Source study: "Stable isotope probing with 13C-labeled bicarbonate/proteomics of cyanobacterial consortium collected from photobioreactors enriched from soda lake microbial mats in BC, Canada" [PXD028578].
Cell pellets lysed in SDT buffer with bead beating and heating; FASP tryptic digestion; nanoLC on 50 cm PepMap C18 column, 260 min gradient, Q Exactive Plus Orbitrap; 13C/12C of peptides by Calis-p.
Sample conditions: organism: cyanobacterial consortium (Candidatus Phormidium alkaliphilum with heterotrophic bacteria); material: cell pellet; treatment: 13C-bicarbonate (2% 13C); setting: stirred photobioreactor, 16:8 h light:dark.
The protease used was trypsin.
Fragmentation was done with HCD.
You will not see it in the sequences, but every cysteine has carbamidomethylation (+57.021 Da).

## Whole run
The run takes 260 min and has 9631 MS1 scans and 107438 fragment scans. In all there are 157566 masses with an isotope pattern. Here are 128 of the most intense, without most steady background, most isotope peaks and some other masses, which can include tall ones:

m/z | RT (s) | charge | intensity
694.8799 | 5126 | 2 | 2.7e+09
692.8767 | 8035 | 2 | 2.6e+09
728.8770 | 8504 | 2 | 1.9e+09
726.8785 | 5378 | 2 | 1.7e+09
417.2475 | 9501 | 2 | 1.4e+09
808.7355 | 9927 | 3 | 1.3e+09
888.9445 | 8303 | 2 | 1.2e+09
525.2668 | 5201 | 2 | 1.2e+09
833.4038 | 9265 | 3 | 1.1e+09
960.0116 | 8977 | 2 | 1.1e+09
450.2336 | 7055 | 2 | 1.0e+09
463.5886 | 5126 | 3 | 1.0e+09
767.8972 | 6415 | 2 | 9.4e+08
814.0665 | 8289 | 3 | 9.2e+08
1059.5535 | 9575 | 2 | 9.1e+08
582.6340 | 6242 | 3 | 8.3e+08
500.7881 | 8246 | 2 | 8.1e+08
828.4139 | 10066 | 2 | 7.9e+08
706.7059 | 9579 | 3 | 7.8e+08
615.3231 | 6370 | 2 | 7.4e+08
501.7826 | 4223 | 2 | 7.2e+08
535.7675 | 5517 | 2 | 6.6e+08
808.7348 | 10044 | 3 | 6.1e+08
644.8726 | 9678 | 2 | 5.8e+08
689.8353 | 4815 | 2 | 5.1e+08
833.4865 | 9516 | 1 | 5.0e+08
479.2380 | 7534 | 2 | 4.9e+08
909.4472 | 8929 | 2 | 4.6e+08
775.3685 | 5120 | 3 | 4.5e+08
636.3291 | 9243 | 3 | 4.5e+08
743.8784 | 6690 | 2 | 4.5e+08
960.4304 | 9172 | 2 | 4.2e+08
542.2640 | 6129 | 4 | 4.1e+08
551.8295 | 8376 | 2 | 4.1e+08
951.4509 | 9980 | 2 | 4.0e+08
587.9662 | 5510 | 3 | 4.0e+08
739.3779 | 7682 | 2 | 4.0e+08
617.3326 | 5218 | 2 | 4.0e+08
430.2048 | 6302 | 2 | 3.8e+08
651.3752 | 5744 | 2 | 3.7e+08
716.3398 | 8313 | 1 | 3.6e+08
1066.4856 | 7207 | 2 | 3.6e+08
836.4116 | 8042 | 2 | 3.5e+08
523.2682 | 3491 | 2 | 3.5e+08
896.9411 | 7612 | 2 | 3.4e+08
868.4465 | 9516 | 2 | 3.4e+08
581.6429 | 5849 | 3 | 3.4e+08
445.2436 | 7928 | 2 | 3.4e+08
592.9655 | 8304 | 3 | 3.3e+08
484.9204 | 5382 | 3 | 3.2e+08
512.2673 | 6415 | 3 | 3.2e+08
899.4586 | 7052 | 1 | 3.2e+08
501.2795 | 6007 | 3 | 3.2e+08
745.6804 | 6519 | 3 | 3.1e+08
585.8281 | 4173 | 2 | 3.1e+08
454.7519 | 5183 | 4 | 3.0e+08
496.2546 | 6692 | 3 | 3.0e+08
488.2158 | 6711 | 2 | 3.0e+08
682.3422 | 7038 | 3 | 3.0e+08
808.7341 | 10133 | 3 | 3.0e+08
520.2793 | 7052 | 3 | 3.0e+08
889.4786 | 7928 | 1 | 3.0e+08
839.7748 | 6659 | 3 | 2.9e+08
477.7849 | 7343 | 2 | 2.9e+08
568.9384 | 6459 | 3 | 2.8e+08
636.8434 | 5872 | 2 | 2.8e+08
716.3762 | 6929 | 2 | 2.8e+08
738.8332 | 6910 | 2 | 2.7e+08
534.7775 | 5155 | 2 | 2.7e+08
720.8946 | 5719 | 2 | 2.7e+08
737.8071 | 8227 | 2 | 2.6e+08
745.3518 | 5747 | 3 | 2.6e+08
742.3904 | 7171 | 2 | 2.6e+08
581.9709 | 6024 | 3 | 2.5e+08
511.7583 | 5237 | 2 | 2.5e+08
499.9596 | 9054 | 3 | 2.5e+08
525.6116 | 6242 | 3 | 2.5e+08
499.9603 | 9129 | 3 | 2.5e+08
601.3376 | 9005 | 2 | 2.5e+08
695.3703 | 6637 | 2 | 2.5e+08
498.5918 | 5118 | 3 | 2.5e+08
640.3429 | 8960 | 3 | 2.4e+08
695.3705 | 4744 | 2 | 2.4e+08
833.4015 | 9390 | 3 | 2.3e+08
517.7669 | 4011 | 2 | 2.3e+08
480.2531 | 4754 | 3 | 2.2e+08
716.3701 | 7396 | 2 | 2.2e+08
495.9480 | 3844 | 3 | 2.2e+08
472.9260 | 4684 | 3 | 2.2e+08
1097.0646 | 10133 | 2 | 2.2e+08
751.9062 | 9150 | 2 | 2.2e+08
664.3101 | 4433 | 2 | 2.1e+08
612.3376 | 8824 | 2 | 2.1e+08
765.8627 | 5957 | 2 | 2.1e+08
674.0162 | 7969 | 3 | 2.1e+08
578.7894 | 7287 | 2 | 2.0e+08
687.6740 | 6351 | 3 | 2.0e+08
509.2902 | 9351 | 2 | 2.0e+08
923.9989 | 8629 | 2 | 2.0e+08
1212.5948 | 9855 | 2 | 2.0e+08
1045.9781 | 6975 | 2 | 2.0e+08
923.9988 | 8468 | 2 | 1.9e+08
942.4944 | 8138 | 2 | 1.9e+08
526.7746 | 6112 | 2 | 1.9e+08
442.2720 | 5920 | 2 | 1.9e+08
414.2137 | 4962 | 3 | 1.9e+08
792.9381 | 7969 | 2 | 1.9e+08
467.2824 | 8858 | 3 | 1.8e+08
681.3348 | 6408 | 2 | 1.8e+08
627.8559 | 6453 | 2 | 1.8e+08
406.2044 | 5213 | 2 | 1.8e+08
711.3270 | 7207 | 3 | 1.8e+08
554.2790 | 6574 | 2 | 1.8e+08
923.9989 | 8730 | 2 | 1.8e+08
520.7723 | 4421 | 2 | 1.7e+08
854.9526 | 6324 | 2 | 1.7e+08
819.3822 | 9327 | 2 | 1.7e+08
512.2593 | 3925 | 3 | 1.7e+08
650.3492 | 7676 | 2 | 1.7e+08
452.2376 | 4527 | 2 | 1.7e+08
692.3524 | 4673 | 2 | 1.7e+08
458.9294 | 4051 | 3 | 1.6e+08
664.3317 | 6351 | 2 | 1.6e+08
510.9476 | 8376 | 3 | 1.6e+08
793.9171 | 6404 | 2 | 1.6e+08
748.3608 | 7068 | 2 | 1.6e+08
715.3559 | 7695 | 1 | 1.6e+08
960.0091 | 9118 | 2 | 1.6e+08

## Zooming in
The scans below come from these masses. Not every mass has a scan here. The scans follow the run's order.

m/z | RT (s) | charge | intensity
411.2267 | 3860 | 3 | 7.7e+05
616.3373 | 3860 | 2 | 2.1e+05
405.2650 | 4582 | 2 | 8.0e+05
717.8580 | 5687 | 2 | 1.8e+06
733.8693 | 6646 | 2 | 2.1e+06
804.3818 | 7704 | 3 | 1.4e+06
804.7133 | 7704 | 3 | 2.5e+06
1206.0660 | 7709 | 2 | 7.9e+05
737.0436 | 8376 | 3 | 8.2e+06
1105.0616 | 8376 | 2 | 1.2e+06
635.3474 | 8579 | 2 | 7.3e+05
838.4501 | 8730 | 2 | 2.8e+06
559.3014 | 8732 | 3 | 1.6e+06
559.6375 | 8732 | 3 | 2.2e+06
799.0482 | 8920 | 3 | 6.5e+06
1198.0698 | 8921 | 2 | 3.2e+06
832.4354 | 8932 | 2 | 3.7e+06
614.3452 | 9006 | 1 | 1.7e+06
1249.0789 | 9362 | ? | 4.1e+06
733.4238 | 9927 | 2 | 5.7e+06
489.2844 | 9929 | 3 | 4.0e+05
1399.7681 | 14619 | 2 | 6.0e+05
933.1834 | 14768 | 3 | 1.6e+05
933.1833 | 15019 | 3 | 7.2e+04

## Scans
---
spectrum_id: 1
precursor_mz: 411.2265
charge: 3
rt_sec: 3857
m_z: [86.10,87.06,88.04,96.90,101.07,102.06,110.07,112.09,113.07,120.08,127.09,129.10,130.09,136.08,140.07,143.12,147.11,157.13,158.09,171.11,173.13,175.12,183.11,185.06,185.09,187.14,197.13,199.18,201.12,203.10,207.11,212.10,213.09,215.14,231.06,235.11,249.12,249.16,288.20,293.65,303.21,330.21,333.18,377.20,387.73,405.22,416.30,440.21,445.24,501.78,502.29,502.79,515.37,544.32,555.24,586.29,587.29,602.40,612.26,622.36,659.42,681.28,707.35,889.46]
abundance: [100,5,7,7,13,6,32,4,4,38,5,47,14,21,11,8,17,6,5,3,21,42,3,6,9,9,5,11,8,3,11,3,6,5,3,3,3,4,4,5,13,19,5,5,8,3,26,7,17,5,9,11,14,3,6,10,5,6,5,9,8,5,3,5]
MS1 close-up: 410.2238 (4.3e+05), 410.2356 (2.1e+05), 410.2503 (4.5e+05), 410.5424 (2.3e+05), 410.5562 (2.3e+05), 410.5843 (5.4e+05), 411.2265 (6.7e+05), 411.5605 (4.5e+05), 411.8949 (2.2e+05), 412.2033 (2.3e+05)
Ions assigned: 175.12 -> y_1 +R; 303.21 -> y_2 +K; 416.30 -> y_3 +L; 515.37 -> y_4 +V; 602.40 -> y_5 +S; 659.42 -> y_6 +G; 330.21 -> y_6++; 387.73 -> y_7++ +D; 889.46 -> y_8 +D; 445.24 -> y_8++; 501.78 -> y_9++ +L; 158.09 -> y_1-NH3; 212.10 -> b_2-H2O; 213.09 -> b_2-NH3; 440.21 -> b_4-H2O; 555.24 -> b_5-H2O; 612.26 -> b_6-H2O; 101.07 -> a_1; 405.22 -> precursor-H2O+++; 187.14 -> int TL-CO; 197.13 -> int TL-H2O; 215.14 -> int TL; 231.06 -> int DD; 86.10 -> L/I immonium; 88.04 -> D immonium; 112.09 -> R-NH3 immonium
Top hit: QTLDDGSVLKR
Confidence: high, 99%

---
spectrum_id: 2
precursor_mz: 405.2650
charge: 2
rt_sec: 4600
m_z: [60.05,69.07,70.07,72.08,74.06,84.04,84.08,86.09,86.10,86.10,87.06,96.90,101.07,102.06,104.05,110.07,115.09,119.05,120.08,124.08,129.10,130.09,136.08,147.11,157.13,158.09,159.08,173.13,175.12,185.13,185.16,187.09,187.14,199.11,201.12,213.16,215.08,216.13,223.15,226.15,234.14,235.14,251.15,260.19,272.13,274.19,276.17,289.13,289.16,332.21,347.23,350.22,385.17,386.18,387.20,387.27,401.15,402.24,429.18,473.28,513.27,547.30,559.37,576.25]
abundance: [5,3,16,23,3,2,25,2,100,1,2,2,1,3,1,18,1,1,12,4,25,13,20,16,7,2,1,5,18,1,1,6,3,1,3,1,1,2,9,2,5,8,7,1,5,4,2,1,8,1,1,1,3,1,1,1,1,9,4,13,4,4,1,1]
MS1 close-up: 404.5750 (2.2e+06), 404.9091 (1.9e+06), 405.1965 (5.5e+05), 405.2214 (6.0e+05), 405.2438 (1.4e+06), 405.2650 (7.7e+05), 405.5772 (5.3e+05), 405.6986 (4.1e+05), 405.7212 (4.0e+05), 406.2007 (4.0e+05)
Ions assigned: 147.11 -> y_1 +K; 260.19 -> y_2 +L; 347.23 -> y_3 +S; 559.37 -> y_5 +VI; 251.15 -> b_2 +HL; 350.22 -> b_3 +V; 332.21 -> b_6++ +ISL; 129.10 -> y_1-H2O; 130.09 -> y_1-NH3; 223.15 -> a_2; 173.13 -> int IS-CO; 185.16 -> int LV-CO; 201.12 -> int IS; 213.16 -> int LV; 60.05 -> S immonium; 72.08 -> V immonium; 84.08 -> K-NH3 immonium; 86.10 -> L/I immonium; 110.07 -> H immonium
Top hit: HLVISLK
Confidence: fairly high, 95%

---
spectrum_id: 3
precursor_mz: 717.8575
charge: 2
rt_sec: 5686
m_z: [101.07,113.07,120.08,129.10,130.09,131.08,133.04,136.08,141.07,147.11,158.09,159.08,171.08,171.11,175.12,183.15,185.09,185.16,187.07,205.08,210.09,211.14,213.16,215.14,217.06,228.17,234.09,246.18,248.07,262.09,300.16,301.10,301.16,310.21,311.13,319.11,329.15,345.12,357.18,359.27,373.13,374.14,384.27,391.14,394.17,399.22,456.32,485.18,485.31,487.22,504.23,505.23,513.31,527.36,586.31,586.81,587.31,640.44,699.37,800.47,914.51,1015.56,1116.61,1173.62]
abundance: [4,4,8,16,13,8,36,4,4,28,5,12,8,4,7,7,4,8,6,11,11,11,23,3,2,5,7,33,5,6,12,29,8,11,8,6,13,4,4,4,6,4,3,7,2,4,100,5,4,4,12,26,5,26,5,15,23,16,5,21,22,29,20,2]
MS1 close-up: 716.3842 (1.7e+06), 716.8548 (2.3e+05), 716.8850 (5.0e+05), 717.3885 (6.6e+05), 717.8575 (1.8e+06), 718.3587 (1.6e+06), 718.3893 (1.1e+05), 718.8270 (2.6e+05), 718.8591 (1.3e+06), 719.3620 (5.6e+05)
Ions assigned: 147.11 -> y_1 +K; 246.18 -> y_2 +V; 359.27 -> y_3 +I; 456.32 -> y_4 +P; 527.36 -> y_5 +A; 640.44 -> y_6 +L; 800.47 -> y_7 +C; 914.51 -> y_8 +N; 1015.56 -> y_9 +T; 1116.61 -> y_10 +T; 159.08 -> b_2 +AS; 319.11 -> b_3 +C; 129.10 -> y_1-H2O; 130.09 -> y_1-NH3; 228.17 -> y_2-H2O; 141.07 -> b_2-H2O; 301.10 -> b_3-H2O; 131.08 -> a_2; 183.15 -> int PI-CO; 185.16 -> int IV-CO; 211.14 -> int PI; 213.16 -> int IV; 234.09 -> int CT-CO; 248.07 -> int SC; 262.09 -> int CT; 310.21 -> int PIV; 133.04 -> C(cam) immonium
Top hit: ASCTTNCLAPIVK
Confidence: high, 99%

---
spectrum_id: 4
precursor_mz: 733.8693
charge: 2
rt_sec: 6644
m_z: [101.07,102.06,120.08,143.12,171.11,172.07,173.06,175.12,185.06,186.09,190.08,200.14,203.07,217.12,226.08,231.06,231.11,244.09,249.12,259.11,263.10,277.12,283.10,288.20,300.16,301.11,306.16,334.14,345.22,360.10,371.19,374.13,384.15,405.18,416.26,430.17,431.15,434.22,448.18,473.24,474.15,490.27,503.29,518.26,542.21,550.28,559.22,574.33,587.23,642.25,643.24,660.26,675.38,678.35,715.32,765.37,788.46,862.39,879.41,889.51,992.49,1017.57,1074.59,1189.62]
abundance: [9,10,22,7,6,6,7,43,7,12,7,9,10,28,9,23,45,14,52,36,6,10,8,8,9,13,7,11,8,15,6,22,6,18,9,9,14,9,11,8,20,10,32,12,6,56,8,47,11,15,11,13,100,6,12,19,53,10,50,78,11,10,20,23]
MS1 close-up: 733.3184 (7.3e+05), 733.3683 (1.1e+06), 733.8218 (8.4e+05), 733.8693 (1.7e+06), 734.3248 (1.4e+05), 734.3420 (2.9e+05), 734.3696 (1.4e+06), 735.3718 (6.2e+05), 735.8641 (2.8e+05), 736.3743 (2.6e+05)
Ions assigned: 175.12 -> y_1 +R; 288.20 -> y_2 +L; 416.26 -> y_3 +Q; 503.29 -> y_4 +S; 574.33 -> y_5 +A; 675.38 -> y_6 +T; 788.46 -> y_7 +L; 889.51 -> y_8 +T; 1017.57 -> y_9 +Q; 1074.59 -> y_10 +G; 1189.62 -> y_11 +D; 277.12 -> b_2 +EF; 259.11 -> b_2-H2O; 374.13 -> b_3-H2O; 431.15 -> b_4-H2O; 660.26 -> b_6-H2O; 102.06 -> a_1; 249.12 -> a_2; 173.06 -> int DG; 186.09 -> int GQ; 263.10 -> int FD; 301.11 -> int DGQ; 448.18 -> int FDGQ; 101.07 -> Q immonium; 120.08 -> F immonium
Top hit: EFDGQTLTASQLR picked at isotope +1
Confidence: high, 99%

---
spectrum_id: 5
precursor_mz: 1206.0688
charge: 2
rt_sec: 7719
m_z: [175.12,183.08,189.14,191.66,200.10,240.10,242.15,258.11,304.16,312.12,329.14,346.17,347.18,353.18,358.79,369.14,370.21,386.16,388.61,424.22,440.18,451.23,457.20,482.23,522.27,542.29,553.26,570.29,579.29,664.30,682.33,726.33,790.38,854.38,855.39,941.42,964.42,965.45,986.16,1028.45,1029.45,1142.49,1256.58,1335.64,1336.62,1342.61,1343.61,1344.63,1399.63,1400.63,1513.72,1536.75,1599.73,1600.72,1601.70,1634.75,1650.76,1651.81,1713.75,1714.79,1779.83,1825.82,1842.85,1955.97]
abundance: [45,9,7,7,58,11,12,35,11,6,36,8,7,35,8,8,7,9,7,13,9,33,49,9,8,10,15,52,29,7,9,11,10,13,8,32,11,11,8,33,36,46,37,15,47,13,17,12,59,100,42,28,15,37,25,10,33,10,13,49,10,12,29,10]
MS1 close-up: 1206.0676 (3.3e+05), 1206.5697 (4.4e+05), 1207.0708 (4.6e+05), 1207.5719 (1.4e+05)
Ions assigned: 175.12 -> y_1 +R; 304.16 -> y_2 +E; 451.23 -> y_3 +F; 522.27 -> y_4 +A; 579.29 -> y_5 +G; 726.33 -> y_6 +M[Oxidation]; 854.38 -> y_8 +GA; 941.42 -> y_9 +S; 1028.45 -> y_10 +S; 1142.49 -> y_11 +N; 1342.61 -> y_13 +SL; 1399.63 -> y_14 +G; 1599.73 -> y_16 +SL; 200.10 -> b_2 +AQ; 329.14 -> b_3 +E; 457.20 -> b_4 +Q; 570.29 -> b_5 +L; 790.38 -> y_8-CH4SO; 183.08 -> b_2-NH3; 312.12 -> b_3-NH3; 440.18 -> b_4-NH3; 553.26 -> b_5-NH3; 542.29 -> a_5; 240.10 -> int QE-H2O; 242.15 -> int QL; 258.11 -> int QE; 370.21 -> int QLQ; 386.16 -> int QEQ; 1029.45 -> y_10 isotope; 1343.61 -> y_13 isotope; 1400.63 -> y_14 isotope
Top hit: AQEQLQNSLGSLNSSGAM[Oxidation]GAFER
Confidence: high, 99%

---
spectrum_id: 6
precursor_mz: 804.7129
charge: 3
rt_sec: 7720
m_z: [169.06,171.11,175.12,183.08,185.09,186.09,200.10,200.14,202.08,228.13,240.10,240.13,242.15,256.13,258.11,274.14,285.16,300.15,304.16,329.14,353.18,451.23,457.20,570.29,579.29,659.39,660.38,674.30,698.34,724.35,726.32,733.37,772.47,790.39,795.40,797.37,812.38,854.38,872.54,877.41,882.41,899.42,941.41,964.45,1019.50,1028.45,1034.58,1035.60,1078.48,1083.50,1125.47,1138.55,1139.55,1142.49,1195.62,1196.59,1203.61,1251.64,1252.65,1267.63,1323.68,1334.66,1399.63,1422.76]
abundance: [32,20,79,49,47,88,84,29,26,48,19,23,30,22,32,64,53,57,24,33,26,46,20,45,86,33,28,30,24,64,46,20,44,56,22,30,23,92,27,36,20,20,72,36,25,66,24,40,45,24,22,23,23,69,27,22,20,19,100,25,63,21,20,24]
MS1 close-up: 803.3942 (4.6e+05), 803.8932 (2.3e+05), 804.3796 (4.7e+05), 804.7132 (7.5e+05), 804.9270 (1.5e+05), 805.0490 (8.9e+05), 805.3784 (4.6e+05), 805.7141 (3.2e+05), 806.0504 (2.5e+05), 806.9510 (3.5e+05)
Ions assigned: 175.12 -> y_1 +R; 304.16 -> y_2 +E; 451.23 -> y_3 +F; 579.29 -> y_5 +GA; 726.32 -> y_6 +M[Oxidation]; 797.37 -> y_7 +A; 854.38 -> y_8 +G; 941.41 -> y_9 +S; 1028.45 -> y_10 +S; 1142.49 -> y_11 +N; 1399.63 -> y_14 +GSL; 200.10 -> b_2 +AQ; 329.14 -> b_3 +E; 457.20 -> b_4 +Q; 570.29 -> b_5 +L; 698.34 -> b_6 +Q; 812.38 -> b_7 +N; 899.42 -> b_8 +S; 790.39 -> y_8-CH4SO; 877.41 -> y_9-CH4SO; 964.45 -> y_10-CH4SO; 1078.48 -> y_11-CH4SO; 183.08 -> b_2-NH3; 1138.55 -> b_11-H2O; 171.11 -> int LG; 200.14 -> int LN-CO; 202.08 -> int NS; 228.13 -> int LN; 240.10 -> int QE-H2O; 242.15 -> int QL; 258.11 -> int QE; 1139.55 -> b_11-H2O isotope
Top hit: AQEQLQNSLGSLNSSGAM[Oxidation]GAFER picked at isotope +1
Confidence: high, 99%

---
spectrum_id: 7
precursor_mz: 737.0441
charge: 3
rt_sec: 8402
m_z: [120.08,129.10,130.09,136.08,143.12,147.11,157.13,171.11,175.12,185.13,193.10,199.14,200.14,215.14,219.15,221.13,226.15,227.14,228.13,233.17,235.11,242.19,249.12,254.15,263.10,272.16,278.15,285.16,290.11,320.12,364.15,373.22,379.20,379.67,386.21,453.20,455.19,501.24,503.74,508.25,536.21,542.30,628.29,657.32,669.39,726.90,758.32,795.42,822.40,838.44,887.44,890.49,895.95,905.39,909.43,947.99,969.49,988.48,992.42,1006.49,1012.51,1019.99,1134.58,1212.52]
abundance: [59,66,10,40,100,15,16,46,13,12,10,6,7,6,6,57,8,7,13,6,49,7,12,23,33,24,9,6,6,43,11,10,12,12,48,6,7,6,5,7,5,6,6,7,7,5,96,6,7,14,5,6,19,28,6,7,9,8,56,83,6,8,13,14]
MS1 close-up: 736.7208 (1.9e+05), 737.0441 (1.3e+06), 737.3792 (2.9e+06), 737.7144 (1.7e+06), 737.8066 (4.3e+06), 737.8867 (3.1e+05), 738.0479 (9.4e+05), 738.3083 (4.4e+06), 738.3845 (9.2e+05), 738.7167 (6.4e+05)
Ions assigned: 147.11 -> y_1 +K; 278.15 -> y_2 +M; 379.20 -> y_3 +T; 508.25 -> y_4 +E; 822.40 -> y_8; 909.43 -> y_9 +S; 1006.49 -> y_10 +P; 503.74 -> y_10++; 1134.58 -> y_11 +K; 838.44 -> y_17++; 895.95 -> y_18++ +D; 969.49 -> y_19++ +F; 171.11 -> b_2 +GL; 272.16 -> b_3 +T; 129.10 -> y_1-H2O; 130.09 -> y_1-NH3; 988.48 -> y_10-H2O; 887.44 -> y_18-NH3++; 254.15 -> b_3-H2O; 143.12 -> a_2; 228.13 -> int GGL; 285.16 -> int GLN; 364.15 -> int TFD; 120.08 -> F immonium
Top hit: GLTFDSGGLNLKPSGSGIETMK
Confidence: high, 99%
Probably co-isolated: DFGYSFPCDGPGR/2 at m/z 737.81, with 175.12 -> y_1; 263.10 -> b_2; 320.12 -> b_3; 386.21 -> y_4; 501.24 -> y_5; 758.32 -> y_7; 905.39 -> y_8; 992.42 -> y_9; 1212.52 -> y_11

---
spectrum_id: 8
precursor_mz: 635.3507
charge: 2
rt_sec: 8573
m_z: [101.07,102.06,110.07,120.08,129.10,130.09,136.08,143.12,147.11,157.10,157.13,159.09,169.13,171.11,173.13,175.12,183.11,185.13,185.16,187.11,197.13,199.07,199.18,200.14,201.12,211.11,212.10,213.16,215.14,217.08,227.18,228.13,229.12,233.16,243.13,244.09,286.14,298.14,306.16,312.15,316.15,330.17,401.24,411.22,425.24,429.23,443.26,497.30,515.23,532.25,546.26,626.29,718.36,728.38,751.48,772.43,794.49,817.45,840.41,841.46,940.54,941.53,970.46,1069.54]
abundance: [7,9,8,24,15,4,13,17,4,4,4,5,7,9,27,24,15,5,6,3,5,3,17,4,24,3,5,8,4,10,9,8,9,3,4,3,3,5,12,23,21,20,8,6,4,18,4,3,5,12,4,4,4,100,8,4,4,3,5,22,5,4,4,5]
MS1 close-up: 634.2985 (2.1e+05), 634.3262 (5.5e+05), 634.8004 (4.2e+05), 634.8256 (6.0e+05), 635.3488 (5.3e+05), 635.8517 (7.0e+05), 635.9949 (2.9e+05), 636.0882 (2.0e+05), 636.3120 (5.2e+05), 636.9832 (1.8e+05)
Ions assigned: 175.12 -> y_1 +R; 306.16 -> y_2 +M; 532.25 -> y_4 +PE; 728.38 -> y_6 +PV; 841.46 -> y_7 +L; 201.12 -> b_2 +LS; 330.17 -> b_3 +E; 429.23 -> b_4 +V; 515.23 -> y_4-NH3; 183.11 -> b_2-H2O; 312.15 -> b_3-H2O; 411.22 -> b_4-H2O; 173.13 -> a_2; 401.24 -> a_4; 169.13 -> int PV-CO; 185.16 -> int VL-CO; 197.13 -> int PV; 199.07 -> int SE-H2O; 211.11 -> int EV-H2O; 213.16 -> int VL; 217.08 -> int SE; 229.12 -> int EV; 298.14 -> int SEV-H2O; 316.15 -> int SEV; 102.06 -> E immonium
Top hit: LSEVLPVPEMR
Confidence: fairly high, 90%

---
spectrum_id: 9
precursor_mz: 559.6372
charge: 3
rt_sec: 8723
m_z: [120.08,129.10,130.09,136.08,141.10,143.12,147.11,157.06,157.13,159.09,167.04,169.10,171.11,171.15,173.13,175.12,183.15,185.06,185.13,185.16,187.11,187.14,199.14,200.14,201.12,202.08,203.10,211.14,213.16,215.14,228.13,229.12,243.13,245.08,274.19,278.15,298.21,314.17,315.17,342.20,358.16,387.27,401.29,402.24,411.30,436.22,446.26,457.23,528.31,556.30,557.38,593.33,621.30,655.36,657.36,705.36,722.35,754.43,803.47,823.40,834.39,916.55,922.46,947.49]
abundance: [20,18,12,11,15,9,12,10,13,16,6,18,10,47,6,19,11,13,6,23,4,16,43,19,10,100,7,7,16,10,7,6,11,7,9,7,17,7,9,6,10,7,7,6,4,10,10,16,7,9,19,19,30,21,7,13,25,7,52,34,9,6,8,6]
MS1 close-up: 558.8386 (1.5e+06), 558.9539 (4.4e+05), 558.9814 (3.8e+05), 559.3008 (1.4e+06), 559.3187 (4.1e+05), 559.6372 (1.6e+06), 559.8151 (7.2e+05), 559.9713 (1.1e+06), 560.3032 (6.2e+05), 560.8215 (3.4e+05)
Ions assigned: 147.11 -> y_1 +K; 278.15 -> y_2 +M; 436.22 -> y_4 +SA; 621.30 -> y_6 +GQ; 722.35 -> y_7 +T; 823.40 -> y_8 +T; 922.46 -> y_9 +V; 199.14 -> b_2 +VV; 298.21 -> b_3 +V; 411.30 -> b_4 +L; 655.36 -> b_6 +ED; 754.43 -> b_7 +V; 129.10 -> y_1-H2O; 130.09 -> y_1-NH3; 171.15 -> a_2; 314.17 -> int DVV; 342.20 -> int VLE; 358.16 -> int LED; 457.23 -> int VLED
Top hit: VVVLEDVVTTGQSAMK picked at isotope +1
Confidence: high, 99%

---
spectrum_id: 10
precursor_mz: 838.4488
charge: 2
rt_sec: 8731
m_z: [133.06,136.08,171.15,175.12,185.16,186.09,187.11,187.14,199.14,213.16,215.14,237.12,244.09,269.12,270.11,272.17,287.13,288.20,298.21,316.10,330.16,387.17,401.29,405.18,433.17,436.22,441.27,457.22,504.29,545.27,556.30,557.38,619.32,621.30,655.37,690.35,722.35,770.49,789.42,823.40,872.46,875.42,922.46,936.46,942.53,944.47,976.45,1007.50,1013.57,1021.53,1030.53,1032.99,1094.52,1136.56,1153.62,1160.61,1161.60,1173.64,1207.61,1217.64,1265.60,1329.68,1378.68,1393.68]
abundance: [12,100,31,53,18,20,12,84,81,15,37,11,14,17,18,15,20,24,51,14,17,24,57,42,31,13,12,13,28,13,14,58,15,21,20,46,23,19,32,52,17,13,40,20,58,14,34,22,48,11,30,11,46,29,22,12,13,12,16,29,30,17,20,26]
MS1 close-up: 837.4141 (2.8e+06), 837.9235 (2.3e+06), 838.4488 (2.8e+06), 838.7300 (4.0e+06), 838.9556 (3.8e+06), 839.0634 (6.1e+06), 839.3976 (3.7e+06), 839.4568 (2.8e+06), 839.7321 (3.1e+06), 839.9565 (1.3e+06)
Ions assigned: 436.22 -> y_4; 621.30 -> y_6 +GQ; 722.35 -> y_7 +T; 823.40 -> y_8 +T; 922.46 -> y_9 +V; 1021.53 -> y_10 +V; 1136.56 -> y_11 +D; 1265.60 -> y_12 +E; 1378.68 -> y_13 +L; 199.14 -> b_2 +VV; 298.21 -> b_3 +V; 655.37 -> b_6 +LED; 171.15 -> a_2; 269.12 -> int TGQ-H2O; 287.13 -> int TGQ; 441.27 -> int VVLE
Top hit: VVVLEDVVTTGQSAMK
Confidence: high, 99%
Probably co-isolated: TLDQGM[Oxidation]AGDNVGVLLR/2 at m/z 837.93, with 175.12 -> y_1; 215.14 -> b_2; 288.20 -> y_2; 330.16 -> b_3; 401.29 -> y_3; 557.38 -> y_5; 770.49 -> y_7; 942.53 -> y_9; 1013.57 -> y_10; 1160.61 -> y_11

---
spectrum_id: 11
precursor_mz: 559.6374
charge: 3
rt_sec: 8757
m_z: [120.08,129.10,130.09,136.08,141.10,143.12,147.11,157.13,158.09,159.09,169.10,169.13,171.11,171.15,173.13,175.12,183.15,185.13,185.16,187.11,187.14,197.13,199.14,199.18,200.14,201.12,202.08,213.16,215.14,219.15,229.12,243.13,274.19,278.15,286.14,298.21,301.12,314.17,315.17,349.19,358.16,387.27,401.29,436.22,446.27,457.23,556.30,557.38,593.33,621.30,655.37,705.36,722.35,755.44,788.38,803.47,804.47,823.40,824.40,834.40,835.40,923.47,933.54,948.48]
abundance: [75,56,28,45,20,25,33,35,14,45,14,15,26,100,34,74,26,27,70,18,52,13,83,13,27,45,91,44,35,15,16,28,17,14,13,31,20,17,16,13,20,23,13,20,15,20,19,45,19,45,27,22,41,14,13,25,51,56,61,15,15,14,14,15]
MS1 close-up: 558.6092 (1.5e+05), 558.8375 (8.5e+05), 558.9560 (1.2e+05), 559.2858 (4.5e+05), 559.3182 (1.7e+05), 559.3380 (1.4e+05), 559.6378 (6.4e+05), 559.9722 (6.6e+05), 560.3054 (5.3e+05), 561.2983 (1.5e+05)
Ions assigned: 147.11 -> y_1 +K; 278.15 -> y_2 +M; 349.19 -> y_3 +A; 436.22 -> y_4 +S; 621.30 -> y_6 +GQ; 722.35 -> y_7 +T; 823.40 -> y_8 +T; 199.14 -> b_2 +VV; 298.21 -> b_3 +V; 655.37 -> b_6 +LED; 129.10 -> y_1-H2O; 130.09 -> y_1-NH3; 171.15 -> a_2; 314.17 -> int DVV; 358.16 -> int LED; 457.23 -> int VLED; 824.40 -> y_8 isotope
Top hit: VVVLEDVVTTGQSAMK picked at isotope +1
Confidence: high, 99%

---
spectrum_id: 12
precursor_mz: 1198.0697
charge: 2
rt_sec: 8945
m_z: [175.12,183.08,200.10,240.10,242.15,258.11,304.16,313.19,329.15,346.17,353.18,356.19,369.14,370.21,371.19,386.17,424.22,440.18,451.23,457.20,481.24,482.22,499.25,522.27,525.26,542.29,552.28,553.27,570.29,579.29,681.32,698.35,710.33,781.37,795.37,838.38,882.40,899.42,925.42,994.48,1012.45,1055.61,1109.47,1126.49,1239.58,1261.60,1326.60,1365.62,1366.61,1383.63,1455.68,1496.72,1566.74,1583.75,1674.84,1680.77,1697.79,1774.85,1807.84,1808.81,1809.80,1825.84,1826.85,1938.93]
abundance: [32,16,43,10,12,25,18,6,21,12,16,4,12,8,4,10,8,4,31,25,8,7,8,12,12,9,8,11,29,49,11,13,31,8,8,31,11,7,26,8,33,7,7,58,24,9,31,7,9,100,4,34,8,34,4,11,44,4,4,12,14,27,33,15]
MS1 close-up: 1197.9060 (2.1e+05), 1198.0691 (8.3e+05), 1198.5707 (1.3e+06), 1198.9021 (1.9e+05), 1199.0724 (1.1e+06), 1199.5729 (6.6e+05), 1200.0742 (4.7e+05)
Against scan 5, the neutral mass is about 16.00 Da lighter. Shared peaks include that scan's b_3, b_4, b_5, y_1, y_2, y_3, y_4 and y_5. Shifted by that mass: that scan's y_6 to 710.33, y_8 to 838.38, y_9 to 925.42, y_10 to 1012.45, y_11 to 1126.49.
Ions assigned: 175.12 -> y_1 +R; 304.16 -> y_2 +E; 451.23 -> y_3 +F; 522.27 -> y_4 +A; 579.29 -> y_5 +G; 710.33 -> y_6 +M; 781.37 -> y_7 +A; 838.38 -> y_8 +G; 925.42 -> y_9 +S; 1012.45 -> y_10 +S; 1126.49 -> y_11 +N; 1239.58 -> y_12 +L; 1326.60 -> y_13 +S; 1383.63 -> y_14 +G; 1496.72 -> y_15 +L; 1583.75 -> y_16 +S; 1697.79 -> y_17 +N; 1825.84 -> y_18 +Q; 1938.93 -> y_19 +L; 200.10 -> b_2 +AQ; 329.15 -> b_3 +E; 457.20 -> b_4 +Q; 570.29 -> b_5 +L; 698.35 -> b_6 +Q; 899.42 -> b_8 +NS; 1109.47 -> y_11-NH3; 1365.62 -> y_14-H2O; 1366.61 -> y_14-NH3; 1680.77 -> y_17-NH3; 1807.84 -> y_18-H2O; 1808.81 -> y_18-NH3; 183.08 -> b_2-NH3; 440.18 -> b_4-NH3; 552.28 -> b_5-H2O; 553.27 -> b_5-NH3; 681.32 -> b_6-NH3; 882.40 -> b_8-NH3; 542.29 -> a_5; 240.10 -> int QE-H2O; 242.15 -> int QL; 258.11 -> int QE; 353.18 -> int EQL-H2O; 356.19 -> int LQN; 370.21 -> int QLQ; 371.19 -> int EQL; 386.17 -> int QEQ; 499.25 -> int QEQL; 1826.85 -> y_18 isotope
Top hit: AQEQLQNSLGSLNSSGAMGAFER
Confidence: high, 99%

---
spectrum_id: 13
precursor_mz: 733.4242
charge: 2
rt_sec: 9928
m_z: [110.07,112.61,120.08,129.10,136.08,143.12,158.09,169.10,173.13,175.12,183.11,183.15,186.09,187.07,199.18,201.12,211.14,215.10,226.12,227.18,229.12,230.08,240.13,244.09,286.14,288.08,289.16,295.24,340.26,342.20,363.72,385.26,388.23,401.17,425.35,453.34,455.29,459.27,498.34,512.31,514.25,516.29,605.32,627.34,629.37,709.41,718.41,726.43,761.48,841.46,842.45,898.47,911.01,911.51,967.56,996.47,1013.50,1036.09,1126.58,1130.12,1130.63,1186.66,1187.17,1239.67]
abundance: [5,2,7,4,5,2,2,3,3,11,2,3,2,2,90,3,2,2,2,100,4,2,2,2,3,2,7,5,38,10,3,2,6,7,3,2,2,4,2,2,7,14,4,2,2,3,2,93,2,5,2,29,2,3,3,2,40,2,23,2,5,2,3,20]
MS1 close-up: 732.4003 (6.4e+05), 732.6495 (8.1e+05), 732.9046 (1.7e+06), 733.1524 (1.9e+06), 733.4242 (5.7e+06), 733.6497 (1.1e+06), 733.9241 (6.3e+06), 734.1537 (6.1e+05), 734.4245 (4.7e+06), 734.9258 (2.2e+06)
Ions assigned: 175.12 -> y_1 +R; 289.16 -> y_2 +N; 388.23 -> y_3 +V; 459.27 -> y_4 +A; 516.29 -> y_5 +G; 629.37 -> y_6 +I; 726.43 -> y_7 +P; 363.72 -> y_7++; 841.46 -> y_8 +D; 898.47 -> y_9 +G; 1013.50 -> y_10 +D; 1126.58 -> y_11 +L; 1239.67 -> y_12 +L; 227.18 -> b_2 +II; 340.26 -> b_3 +L; 453.34 -> b_4 +L; 158.09 -> y_1-NH3; 996.47 -> y_10-NH3; 199.18 -> a_2; 425.35 -> a_4; 183.15 -> int PI-CO; 201.12 -> int LD-CO; 211.14 -> int PI; 229.12 -> int LD; 286.14 -> int LDG; 288.08 -> int DGD; 342.20 -> int LLD; 401.17 -> int LDGD; 455.29 -> int ILLD
Top hit: IILLDGDPIGAVNR
Confidence: high, 99%

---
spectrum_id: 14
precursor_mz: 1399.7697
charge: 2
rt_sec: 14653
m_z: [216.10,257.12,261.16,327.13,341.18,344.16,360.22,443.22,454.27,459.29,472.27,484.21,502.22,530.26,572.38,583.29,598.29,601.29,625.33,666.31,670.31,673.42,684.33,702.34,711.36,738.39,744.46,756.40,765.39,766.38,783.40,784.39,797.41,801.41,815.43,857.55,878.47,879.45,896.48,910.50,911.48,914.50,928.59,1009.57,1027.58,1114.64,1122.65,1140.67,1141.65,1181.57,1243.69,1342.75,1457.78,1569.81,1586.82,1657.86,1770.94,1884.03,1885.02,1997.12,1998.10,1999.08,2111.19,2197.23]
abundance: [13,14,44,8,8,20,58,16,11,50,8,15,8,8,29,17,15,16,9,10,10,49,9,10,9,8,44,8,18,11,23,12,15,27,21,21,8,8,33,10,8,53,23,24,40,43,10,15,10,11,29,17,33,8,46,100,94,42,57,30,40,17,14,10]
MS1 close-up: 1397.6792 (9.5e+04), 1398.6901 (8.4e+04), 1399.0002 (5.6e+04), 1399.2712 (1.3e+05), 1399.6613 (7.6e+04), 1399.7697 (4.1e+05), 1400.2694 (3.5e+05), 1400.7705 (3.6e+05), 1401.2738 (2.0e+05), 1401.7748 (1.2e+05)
Ions assigned: 261.16 -> y_2 +NK; 360.22 -> y_3 +V; 459.29 -> y_4 +V; 572.38 -> y_5 +L; 673.42 -> y_6 +T; 744.46 -> y_7 +A; 857.55 -> y_8 +L; 928.59 -> y_9 +A; 1114.64 -> y_11 +GE; 1243.69 -> y_12 +E; 1342.75 -> y_13 +V; 1457.78 -> y_14 +D; 1586.82 -> y_15 +E; 1657.86 -> y_16 +A; 1770.94 -> y_17 +I; 1884.03 -> y_18 +I; 1997.12 -> y_19 +L; 2197.23 -> y_21 +SL; 443.22 -> b_4; 530.26 -> b_5 +S; 601.29 -> b_6 +A; 801.41 -> b_8 +SL; 1027.58 -> b_10 +LI; 1140.67 -> b_11 +I; 583.29 -> b_6-H2O; 670.31 -> b_7-H2O; 783.40 -> b_8-H2O; 784.39 -> b_8-NH3; 896.48 -> b_9-H2O; 1009.57 -> b_10-H2O; 1122.65 -> b_11-H2O; 216.10 -> int SQ; 257.12 -> int QQ; 344.16 -> int SQQ; 1885.02 -> y_18 isotope
Top hit: VSQQSASLLIIAEDVEGEALATLVVNK picked at isotope +1
Confidence: high, 99%

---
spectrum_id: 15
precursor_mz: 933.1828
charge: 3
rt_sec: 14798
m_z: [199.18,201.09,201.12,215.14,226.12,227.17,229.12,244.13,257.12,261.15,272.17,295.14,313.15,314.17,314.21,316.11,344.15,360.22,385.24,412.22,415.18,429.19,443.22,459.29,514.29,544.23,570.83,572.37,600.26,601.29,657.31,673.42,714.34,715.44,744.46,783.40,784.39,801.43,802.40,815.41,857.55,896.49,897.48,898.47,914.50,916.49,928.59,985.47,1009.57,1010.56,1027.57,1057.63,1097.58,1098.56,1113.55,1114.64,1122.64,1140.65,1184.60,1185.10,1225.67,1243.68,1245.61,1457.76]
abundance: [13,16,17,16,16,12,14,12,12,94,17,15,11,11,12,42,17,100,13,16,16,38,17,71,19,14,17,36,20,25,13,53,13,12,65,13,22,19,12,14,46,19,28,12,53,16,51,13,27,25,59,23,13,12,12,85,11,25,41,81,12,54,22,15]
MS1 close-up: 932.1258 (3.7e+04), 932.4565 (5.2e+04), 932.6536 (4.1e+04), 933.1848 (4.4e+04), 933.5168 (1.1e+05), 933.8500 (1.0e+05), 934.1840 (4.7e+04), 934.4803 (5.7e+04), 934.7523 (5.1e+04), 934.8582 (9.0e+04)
Ions assigned: 261.15 -> y_2 +NK; 360.22 -> y_3 +V; 459.29 -> y_4 +V; 572.37 -> y_5 +L; 673.42 -> y_6 +T; 744.46 -> y_7 +A; 857.55 -> y_8 +L; 928.59 -> y_9 +A; 1057.63 -> y_10 +E; 1114.64 -> y_11 +G; 1243.68 -> y_12 +E; 1457.76 -> y_14 +DV; 443.22 -> b_4; 601.29 -> b_6 +SA; 914.50 -> b_9 +SLL; 1027.57 -> b_10 +I; 1140.65 -> b_11 +I; 244.13 -> y_2-NH3; 1225.67 -> y_12-H2O; 783.40 -> b_8-H2O; 896.49 -> b_9-H2O; 1009.57 -> b_10-H2O; 1010.56 -> b_10-NH3; 1122.64 -> b_11-H2O; 199.18 -> int LL-CO; 201.09 -> int AE; 201.12 -> int SL; 215.14 -> int TL; 227.17 -> int LL; 229.12 -> int VE; 257.12 -> int QQ; 314.17 -> int IAE; 314.21 -> int SLL; 316.11 -> int AED; 385.24 -> int ASLL; 415.18 -> int AEDV; 429.19 -> int IAED
Top hit: VSQQSASLLIIAEDVEGEALATLVVNK
Confidence: fairly high, 90%

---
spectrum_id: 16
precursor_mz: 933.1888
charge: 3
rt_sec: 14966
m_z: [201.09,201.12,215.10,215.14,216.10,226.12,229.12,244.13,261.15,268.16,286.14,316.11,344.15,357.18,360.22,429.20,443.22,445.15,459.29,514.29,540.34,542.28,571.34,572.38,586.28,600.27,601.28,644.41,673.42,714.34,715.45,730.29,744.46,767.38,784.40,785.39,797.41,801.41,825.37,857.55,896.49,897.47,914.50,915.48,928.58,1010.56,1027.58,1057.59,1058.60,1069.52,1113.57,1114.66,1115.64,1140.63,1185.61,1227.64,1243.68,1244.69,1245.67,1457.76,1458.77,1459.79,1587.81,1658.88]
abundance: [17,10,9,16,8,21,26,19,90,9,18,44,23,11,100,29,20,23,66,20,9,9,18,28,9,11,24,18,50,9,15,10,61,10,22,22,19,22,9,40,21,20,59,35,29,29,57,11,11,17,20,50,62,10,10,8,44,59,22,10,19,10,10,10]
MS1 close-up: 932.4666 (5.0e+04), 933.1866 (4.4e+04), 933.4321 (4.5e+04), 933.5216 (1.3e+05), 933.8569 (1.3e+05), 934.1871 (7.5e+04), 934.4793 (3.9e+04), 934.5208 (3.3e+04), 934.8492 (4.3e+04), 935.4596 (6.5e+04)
Same precursor as scan 15, but 3 min later. The peaks in common include that scan's y_5, y_6, y_7, y_8, y_9, y_11, y_12 and y_14.
Ions assigned: 261.15 -> y_2 +NK; 360.22 -> y_3 +V; 459.29 -> y_4 +V; 572.38 -> y_5 +L; 673.42 -> y_6 +T; 744.46 -> y_7 +A; 857.55 -> y_8 +L; 928.58 -> y_9 +A; 1114.66 -> y_11 +GE; 1243.68 -> y_12 +E; 1457.76 -> y_14 +DV; 443.22 -> b_4; 601.28 -> b_6 +SA; 801.41 -> b_8 +SL; 914.50 -> b_9 +L; 1027.58 -> b_10 +I; 244.13 -> y_2-NH3; 785.39 -> y_15-NH3++; 896.49 -> b_9-H2O; 897.47 -> b_9-NH3; 1010.56 -> b_10-NH3; 201.09 -> int AE; 201.12 -> int SL; 215.10 -> int DV; 215.14 -> int TL; 216.10 -> int SQ; 229.12 -> int VE; 286.14 -> int VEG; 316.11 -> int AED; 429.20 -> int IAED; 1244.69 -> y_12 isotope
Top hit: VSQQSASLLIIAEDVEGEALATLVVNK
Confidence: fairly high, 90%

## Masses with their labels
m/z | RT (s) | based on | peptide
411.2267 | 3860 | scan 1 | QTLDDGSVLKR
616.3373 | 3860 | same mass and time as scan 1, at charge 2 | QTLDDGSVLKR
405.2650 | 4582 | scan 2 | HLVISLK
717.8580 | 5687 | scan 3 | ASCTTNCLAPIVK
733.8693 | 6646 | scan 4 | EFDGQTLTASQLR picked at isotope +1
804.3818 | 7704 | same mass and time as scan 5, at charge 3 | AQEQLQNSLGSLNSSGAM[Oxidation]GAFER
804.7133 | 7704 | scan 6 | AQEQLQNSLGSLNSSGAM[Oxidation]GAFER picked at isotope +1
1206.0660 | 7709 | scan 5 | AQEQLQNSLGSLNSSGAM[Oxidation]GAFER
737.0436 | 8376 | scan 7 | GLTFDSGGLNLKPSGSGIETMK
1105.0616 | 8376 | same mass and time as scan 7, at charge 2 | GLTFDSGGLNLKPSGSGIETMK
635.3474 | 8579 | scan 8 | LSEVLPVPEMR
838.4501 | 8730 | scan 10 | VVVLEDVVTTGQSAMK
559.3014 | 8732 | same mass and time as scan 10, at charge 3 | VVVLEDVVTTGQSAMK
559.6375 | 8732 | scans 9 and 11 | VVVLEDVVTTGQSAMK picked at isotope +1
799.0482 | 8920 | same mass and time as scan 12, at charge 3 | AQEQLQNSLGSLNSSGAMGAFER
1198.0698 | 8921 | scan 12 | AQEQLQNSLGSLNSSGAMGAFER
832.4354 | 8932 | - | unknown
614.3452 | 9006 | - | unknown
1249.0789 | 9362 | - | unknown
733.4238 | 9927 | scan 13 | IILLDGDPIGAVNR
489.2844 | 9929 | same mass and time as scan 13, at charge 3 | IILLDGDPIGAVNR
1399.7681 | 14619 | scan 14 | VSQQSASLLIIAEDVEGEALATLVVNK picked at isotope +1
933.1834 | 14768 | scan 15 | VSQQSASLLIIAEDVEGEALATLVVNK
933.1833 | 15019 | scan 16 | VSQQSASLLIIAEDVEGEALATLVVNK